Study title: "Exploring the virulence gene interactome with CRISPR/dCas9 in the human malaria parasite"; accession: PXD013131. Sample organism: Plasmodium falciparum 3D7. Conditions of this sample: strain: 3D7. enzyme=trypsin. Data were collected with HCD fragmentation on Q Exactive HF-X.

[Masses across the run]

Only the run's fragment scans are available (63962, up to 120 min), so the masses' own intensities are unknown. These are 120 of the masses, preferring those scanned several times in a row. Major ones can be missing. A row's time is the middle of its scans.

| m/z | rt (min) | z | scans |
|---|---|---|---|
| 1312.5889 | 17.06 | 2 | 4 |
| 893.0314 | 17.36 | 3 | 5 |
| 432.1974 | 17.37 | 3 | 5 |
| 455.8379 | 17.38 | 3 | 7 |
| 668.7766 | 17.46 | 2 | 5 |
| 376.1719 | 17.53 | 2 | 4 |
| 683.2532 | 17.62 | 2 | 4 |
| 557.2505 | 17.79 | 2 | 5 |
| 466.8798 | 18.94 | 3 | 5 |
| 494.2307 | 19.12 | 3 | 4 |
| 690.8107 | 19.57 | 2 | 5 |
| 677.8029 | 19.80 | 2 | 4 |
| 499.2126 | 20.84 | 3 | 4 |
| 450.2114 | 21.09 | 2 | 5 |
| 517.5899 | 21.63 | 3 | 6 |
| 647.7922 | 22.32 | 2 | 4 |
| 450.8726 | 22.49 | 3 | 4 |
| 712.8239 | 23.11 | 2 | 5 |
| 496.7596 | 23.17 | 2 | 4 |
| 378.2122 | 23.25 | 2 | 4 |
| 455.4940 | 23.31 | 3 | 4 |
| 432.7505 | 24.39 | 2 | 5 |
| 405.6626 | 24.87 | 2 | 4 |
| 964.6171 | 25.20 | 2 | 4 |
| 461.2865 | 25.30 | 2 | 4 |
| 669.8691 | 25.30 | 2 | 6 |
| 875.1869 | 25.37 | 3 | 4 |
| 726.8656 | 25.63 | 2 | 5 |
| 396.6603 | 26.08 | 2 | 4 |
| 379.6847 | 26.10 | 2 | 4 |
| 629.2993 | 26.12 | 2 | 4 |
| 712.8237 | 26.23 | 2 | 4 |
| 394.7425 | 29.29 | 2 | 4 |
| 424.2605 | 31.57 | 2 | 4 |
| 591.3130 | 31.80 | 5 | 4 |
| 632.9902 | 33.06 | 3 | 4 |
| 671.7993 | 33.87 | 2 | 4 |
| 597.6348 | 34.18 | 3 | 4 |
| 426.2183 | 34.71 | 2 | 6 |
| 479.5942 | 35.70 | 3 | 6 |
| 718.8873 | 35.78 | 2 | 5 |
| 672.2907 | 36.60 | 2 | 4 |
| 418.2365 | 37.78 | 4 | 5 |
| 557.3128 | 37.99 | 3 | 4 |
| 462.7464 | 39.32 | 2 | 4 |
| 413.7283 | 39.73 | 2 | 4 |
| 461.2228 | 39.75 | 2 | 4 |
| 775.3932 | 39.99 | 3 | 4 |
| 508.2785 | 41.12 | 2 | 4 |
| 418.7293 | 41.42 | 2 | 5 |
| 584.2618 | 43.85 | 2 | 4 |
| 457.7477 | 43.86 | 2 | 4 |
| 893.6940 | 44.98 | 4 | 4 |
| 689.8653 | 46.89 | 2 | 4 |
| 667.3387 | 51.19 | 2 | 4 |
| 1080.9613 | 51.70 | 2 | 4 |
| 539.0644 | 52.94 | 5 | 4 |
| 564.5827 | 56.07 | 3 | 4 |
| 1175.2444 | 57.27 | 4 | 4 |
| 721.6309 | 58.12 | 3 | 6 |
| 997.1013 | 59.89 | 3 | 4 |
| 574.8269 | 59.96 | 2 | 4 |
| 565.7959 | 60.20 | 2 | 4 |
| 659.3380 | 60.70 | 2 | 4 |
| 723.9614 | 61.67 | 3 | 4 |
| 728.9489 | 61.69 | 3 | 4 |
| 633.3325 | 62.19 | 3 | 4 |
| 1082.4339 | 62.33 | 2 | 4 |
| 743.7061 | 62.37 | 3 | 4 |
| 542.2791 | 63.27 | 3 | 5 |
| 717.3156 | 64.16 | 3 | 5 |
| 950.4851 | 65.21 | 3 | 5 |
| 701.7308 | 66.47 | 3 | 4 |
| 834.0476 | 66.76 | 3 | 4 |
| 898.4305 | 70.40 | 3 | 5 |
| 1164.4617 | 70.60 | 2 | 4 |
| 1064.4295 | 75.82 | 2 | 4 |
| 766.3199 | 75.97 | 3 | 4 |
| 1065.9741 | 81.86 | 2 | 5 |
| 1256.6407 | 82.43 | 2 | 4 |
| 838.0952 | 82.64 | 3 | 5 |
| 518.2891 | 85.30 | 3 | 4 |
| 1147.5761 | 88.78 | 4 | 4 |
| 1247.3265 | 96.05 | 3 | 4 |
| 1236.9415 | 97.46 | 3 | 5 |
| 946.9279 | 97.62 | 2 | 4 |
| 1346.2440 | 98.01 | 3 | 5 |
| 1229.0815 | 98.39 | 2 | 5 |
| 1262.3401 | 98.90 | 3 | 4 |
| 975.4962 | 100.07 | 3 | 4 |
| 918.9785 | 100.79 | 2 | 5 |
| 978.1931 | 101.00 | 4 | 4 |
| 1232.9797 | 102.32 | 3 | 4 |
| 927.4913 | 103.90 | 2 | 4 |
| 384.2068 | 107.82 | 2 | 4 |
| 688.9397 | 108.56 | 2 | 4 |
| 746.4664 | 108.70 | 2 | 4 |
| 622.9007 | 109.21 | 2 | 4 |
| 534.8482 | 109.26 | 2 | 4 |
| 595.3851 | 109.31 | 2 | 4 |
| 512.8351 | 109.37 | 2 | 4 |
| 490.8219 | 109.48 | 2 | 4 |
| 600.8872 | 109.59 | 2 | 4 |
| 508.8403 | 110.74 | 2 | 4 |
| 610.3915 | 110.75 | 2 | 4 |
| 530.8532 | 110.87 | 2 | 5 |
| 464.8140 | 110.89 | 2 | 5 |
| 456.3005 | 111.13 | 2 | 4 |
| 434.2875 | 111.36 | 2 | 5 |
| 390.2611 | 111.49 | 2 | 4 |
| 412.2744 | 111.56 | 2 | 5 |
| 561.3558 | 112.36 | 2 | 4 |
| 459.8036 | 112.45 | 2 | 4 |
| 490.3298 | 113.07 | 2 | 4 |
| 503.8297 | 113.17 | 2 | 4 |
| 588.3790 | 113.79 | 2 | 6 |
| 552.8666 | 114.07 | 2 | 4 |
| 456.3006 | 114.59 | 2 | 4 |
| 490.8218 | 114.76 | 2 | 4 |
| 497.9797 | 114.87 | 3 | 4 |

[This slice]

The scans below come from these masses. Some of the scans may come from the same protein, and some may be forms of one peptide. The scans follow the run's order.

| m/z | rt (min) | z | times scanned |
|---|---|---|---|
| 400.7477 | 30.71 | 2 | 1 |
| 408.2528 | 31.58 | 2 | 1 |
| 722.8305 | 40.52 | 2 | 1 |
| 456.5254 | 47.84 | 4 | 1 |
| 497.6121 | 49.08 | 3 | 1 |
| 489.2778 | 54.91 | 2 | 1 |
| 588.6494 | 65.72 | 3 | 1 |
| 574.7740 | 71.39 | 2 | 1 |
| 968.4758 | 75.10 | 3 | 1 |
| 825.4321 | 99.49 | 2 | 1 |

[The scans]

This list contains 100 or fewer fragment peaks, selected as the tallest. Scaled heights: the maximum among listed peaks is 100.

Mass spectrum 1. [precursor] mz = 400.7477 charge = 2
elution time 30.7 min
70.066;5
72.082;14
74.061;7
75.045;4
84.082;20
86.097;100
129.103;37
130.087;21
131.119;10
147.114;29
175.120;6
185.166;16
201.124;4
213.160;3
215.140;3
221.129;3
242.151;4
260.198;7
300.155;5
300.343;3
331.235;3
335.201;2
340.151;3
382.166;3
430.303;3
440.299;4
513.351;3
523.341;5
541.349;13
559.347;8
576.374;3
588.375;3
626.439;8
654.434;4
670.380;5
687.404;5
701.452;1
Annotation: y1+ +K 147.114 | y2+ +I 260.198 | y3+ +A 331.235 | y4+ +V 430.303 | y5+ +E 559.347 | y6+ +Q 687.404 | b2+ +LQ 242.151 | y1-H2O+ 129.103 | y1-NH3+ 130.087 | y6-NH3+ 670.380 | y6-H2O++ 335.201 | internal EVA 300.155 | imm V 72.082 | imm K-NH3 84.082 | imm L/I 86.097
First choice: LQEVAIK [99%]

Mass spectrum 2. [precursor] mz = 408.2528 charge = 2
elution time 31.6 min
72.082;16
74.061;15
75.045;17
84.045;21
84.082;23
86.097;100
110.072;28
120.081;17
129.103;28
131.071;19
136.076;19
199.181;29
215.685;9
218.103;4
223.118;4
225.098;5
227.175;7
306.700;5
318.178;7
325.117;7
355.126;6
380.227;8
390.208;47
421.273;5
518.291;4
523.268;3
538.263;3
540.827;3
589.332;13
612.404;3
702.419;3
Annotation: y3+ +GNK 318.178 | y5+ +SI 518.291 | y6+ +A 589.332 | y7+ +I 702.419 | b2+ +LI 227.175 | y1-H2O+ 129.103 | a2+ 199.181 | imm K-NH3 84.082 | imm L/I 86.097
First choice: LIASIGNK [95%]

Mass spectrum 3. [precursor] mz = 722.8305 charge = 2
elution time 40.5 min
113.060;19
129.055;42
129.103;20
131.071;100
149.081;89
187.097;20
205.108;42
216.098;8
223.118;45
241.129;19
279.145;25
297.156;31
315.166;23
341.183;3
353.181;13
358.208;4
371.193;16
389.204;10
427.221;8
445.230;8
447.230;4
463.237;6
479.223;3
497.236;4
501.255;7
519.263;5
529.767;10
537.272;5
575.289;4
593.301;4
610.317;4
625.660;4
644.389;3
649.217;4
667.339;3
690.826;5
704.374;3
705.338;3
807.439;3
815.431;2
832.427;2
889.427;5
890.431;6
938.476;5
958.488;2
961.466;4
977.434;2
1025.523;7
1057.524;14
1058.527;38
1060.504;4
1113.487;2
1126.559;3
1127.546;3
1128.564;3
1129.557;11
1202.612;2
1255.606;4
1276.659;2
Annotation: y5+ 644.389 | y6+ +Y 807.439 | y7+ +M 938.476 | y8+ +S 1025.523 | y9+ +T 1126.559 | y10+ +E 1255.606 | y1-H2O+ 129.103 | prec-CH4SO++ 690.826
First choice: (ac)-M(ox)ETSMYNNLRK [90%]

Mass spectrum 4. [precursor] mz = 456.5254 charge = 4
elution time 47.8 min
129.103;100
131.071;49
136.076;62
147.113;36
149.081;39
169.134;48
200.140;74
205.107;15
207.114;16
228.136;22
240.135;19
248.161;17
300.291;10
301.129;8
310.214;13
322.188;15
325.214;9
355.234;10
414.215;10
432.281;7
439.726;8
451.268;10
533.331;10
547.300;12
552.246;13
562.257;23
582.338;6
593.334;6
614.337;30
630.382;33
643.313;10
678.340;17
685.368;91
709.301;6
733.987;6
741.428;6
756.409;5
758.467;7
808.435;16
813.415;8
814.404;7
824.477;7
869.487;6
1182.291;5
Annotation: y1+ +K 147.113 | y2+ +T 248.161 | y4+ +AI 432.281 | y5+ +T 533.331 | y6+ +P 630.382 | b3+ +PVL 310.214 | b7+ 824.477 | y1-H2O+ 129.103 | a2+ 169.134 | internal LYH 414.215 | imm Y 136.076
First choice: PVLYHLTLQKPTAITK [99%]

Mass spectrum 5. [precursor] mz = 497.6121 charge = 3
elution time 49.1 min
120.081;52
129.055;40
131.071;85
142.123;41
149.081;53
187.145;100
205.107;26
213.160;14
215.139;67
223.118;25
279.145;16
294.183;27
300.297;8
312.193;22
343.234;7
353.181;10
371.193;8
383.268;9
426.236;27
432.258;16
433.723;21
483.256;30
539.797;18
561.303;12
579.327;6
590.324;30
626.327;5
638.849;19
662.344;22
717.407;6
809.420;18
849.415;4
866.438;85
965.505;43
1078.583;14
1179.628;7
Annotation: y3+ +KER 432.258 | y4+ +E 561.303 | y5+ +T 662.344 | y6+ +F 809.420 | y7+ +G 866.438 | y7++ 433.723 | y8+ +V 965.505 | y8++ 483.256 | y9+ +L 1078.583 | y9++ 539.797 | y10+ +T 1179.628 | y10++ 590.324 | y11++ +P 638.849 | y11+++ 426.236 | b2+ +LT 215.139 | b3+ +P 312.193 | y7-NH3+ 849.415 | b3-H2O+ 294.183 | a2+ 187.145 | internal LV 213.160 | imm F 120.081
First choice: LTPTLVGFTEKER [99%]

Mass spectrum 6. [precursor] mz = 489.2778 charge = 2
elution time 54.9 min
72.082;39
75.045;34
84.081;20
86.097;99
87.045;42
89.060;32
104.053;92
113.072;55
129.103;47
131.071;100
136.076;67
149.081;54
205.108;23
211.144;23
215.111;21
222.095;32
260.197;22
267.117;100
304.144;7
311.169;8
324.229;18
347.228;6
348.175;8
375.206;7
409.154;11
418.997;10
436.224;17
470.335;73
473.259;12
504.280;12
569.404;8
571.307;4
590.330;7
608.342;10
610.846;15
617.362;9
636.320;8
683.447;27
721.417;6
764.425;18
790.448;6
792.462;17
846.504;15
Annotation: y2+ +IK 260.197 | y4+ +PL 470.335 | y5+ +V 569.404 | y6+ +N 683.447 | y7+ +Y 846.504 | b3+ +MYN 409.154 | y1-H2O+ 129.103 | a2+ 267.117 | internal PL 211.144 | internal NVP 311.169 | internal PLI 324.229 | imm V 72.082 | imm K-NH3 84.081 | imm L/I 86.097 | imm M 104.053 | imm Y 136.076
First choice: MYNVPLIK [99%]

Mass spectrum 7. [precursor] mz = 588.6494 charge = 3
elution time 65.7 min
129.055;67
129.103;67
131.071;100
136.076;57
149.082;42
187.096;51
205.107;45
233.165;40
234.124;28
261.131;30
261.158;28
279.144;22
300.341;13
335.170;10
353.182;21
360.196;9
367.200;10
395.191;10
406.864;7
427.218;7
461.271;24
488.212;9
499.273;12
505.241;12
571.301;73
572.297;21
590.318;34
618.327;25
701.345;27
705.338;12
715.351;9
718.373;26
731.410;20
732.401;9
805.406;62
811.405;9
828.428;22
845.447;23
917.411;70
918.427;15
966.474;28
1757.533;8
Annotation: y2+ +NK 261.158 | y4+ +SL 461.271 | y5+ +E 590.318 | y6+ +Q 718.373 | y7+ +S 805.406 | b4+ 505.241 | b5+ +I 618.327 | b6+ +L 731.410 | b7+ +N 845.447 | y1-H2O+ 129.103 | y5-H2O+ 572.297 | y6-NH3+ 701.345 | b3-NH3++ 187.096 | b4-NH3+ 488.212 | b7-NH3+ 828.428 | a2+ 234.124
First choice: NFKDILNLSQESLNK picked at isotope +1 [99%]

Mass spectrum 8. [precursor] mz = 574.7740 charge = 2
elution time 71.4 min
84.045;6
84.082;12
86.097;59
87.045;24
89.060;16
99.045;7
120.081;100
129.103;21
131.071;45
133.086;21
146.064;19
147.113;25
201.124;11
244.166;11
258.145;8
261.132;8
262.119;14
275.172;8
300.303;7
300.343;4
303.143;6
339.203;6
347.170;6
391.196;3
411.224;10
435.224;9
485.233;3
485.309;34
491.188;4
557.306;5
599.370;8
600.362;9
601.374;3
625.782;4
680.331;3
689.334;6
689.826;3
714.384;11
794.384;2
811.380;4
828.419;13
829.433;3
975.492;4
Annotation: y1+ +K 147.113 | y2+ +Q 275.172 | y4+ +PL 485.309 | y6+ +ND 714.384 | y7+ +N 828.419 | y8+ +F 975.492 | y1-H2O+ 129.103 | y2-NH3+ 258.145 | a1+ 146.064 | internal FN 262.119 | internal PLQ 339.203 | internal FNND 491.188 | imm Q-NH3 84.045 | imm K-NH3 84.082 | imm L/I 86.097 | imm F 120.081
First choice: (ac)-MFNNDPLQK [99%]

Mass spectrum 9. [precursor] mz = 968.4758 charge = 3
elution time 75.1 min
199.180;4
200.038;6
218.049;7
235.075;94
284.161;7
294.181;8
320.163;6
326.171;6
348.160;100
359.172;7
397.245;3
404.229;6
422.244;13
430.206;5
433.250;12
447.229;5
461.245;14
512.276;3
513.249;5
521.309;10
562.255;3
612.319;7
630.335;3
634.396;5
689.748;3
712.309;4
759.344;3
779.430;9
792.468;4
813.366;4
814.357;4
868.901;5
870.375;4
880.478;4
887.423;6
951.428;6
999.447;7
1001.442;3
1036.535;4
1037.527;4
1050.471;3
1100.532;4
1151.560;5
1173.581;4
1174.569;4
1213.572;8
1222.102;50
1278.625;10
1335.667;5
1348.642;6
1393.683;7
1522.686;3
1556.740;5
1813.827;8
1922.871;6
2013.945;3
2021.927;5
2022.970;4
Annotation: y2+ +FK 294.181 | y3+ +Q 422.244 | y4+ +V 521.309 | y5+ +I 634.396 | y7+ +SA 792.468 | y9+ +DE 1036.535 | y10+ +D 1151.560 | y12+ +NK 1393.683 | y13+ +Y 1556.740 | y15+ +EQ 1813.827 | y17+ +TV 2013.945 | y20++ +FNA 1173.581 | y21++ +P 1222.102 | y22++ +I 1278.625 | b2+ +SM(ox) 235.075 | b3+ +I 348.160 | b4+ +I 461.245 | y3-H2O+ 404.229 | y21-NH3++ 1213.572 | b3-CH4SO+ 284.161 | b4-CH4SO+ 397.245 | a3+ 320.163 | a4+ 433.250 | internal PFN 359.172
First choice: SM(ox)IIPFNATVEQYNKDDESAIVQFK [99%]

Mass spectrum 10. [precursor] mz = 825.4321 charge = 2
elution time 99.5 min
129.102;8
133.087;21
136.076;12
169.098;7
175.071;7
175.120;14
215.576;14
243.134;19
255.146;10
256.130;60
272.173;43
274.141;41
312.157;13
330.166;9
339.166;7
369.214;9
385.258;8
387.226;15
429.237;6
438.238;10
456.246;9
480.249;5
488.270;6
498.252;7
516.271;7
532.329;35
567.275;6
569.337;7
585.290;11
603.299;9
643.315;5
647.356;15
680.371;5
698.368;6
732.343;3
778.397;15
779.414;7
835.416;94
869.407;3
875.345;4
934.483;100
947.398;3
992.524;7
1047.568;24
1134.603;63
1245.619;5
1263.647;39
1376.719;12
Annotation: y1+ +R 175.120 | y2+ +P 272.173 | y3+ +L 385.258 | y4+ +F 532.329 | y5+ +D 647.356 | y6+ +M 778.397 | y7+ +G 835.416 | y8+ +V 934.483 | y9+ +I 1047.568 | y10+ +S 1134.603 | y11+ +E 1263.647 | y12+ +L 1376.719 | b2+ +SS 175.071 | b3+ +V 274.141 | b4+ +L 387.226 | b5+ +E 516.271 | b6+ +S 603.299 | y2-NH3+ 255.146 | y11-H2O+ 1245.619 | b3-H2O+ 256.130 | b4-H2O+ 369.214 | b5-H2O+ 498.252 | b6-H2O+ 585.290 | b7-H2O+ 698.368 | a5+ 488.270 | internal LE 243.134 | internal LES-H2O 312.157 | internal LES 330.166 | internal SVLE 429.237
First choice: SSVLESIVGMDFLPR [99%]

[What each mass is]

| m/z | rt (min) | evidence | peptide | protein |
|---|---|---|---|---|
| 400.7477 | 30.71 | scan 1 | LQEVAIK | Heat shock protein 110 (Q8IC01) |
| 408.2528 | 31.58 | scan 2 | LIASIGNK | Splicing factor 3B subunit 3, putative (Q8I574) |
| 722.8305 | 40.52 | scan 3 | (ac)-M(ox)ETSMYNNLRK | Dynamin-like protein (Q8IHR4) |
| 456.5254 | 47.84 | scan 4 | PVLYHLTLQKPTAITK | Splicing factor 3B subunit 3, putative (Q8I574) |
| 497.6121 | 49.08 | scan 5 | LTPTLVGFTEKER | Heat shock protein 110 (Q8IC01) |
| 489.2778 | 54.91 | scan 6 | MYNVPLIK | Coronin (Q8I4S2) |
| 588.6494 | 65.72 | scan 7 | NFKDILNLSQESLNK picked at isotope +1 | AP2 domain transcription factor, putative (Q8IIS4) |
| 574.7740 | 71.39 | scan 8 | (ac)-MFNNDPLQK | SHMT |
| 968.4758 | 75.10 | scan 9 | SM(ox)IIPFNATVEQYNKDDESAIVQFK | Uncharacterized protein (Q8IK07) |
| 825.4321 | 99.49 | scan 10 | SSVLESIVGMDFLPR | Dynamin-like protein (Q8IHR4) |

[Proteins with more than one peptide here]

- Scans 1 and 5: 2 peptides of Heat shock protein 110 (PF3D7_0708800, Q8IC01). These scans cover residues 34-46 and 296-302 of its 873 residues.
- Scans 2 and 4: 2 peptides of Splicing factor 3B subunit 3, putative (PF3D7_1234800, Q8I574). These scans cover residues 2-17 and 1072-1079 of its 1329 residues.
- Scans 3 and 10: 2 peptides of Dynamin-like protein (PF3D7_1145400, Q8IHR4). These scans cover residues 1-11 and 44-58 of its 837 residues.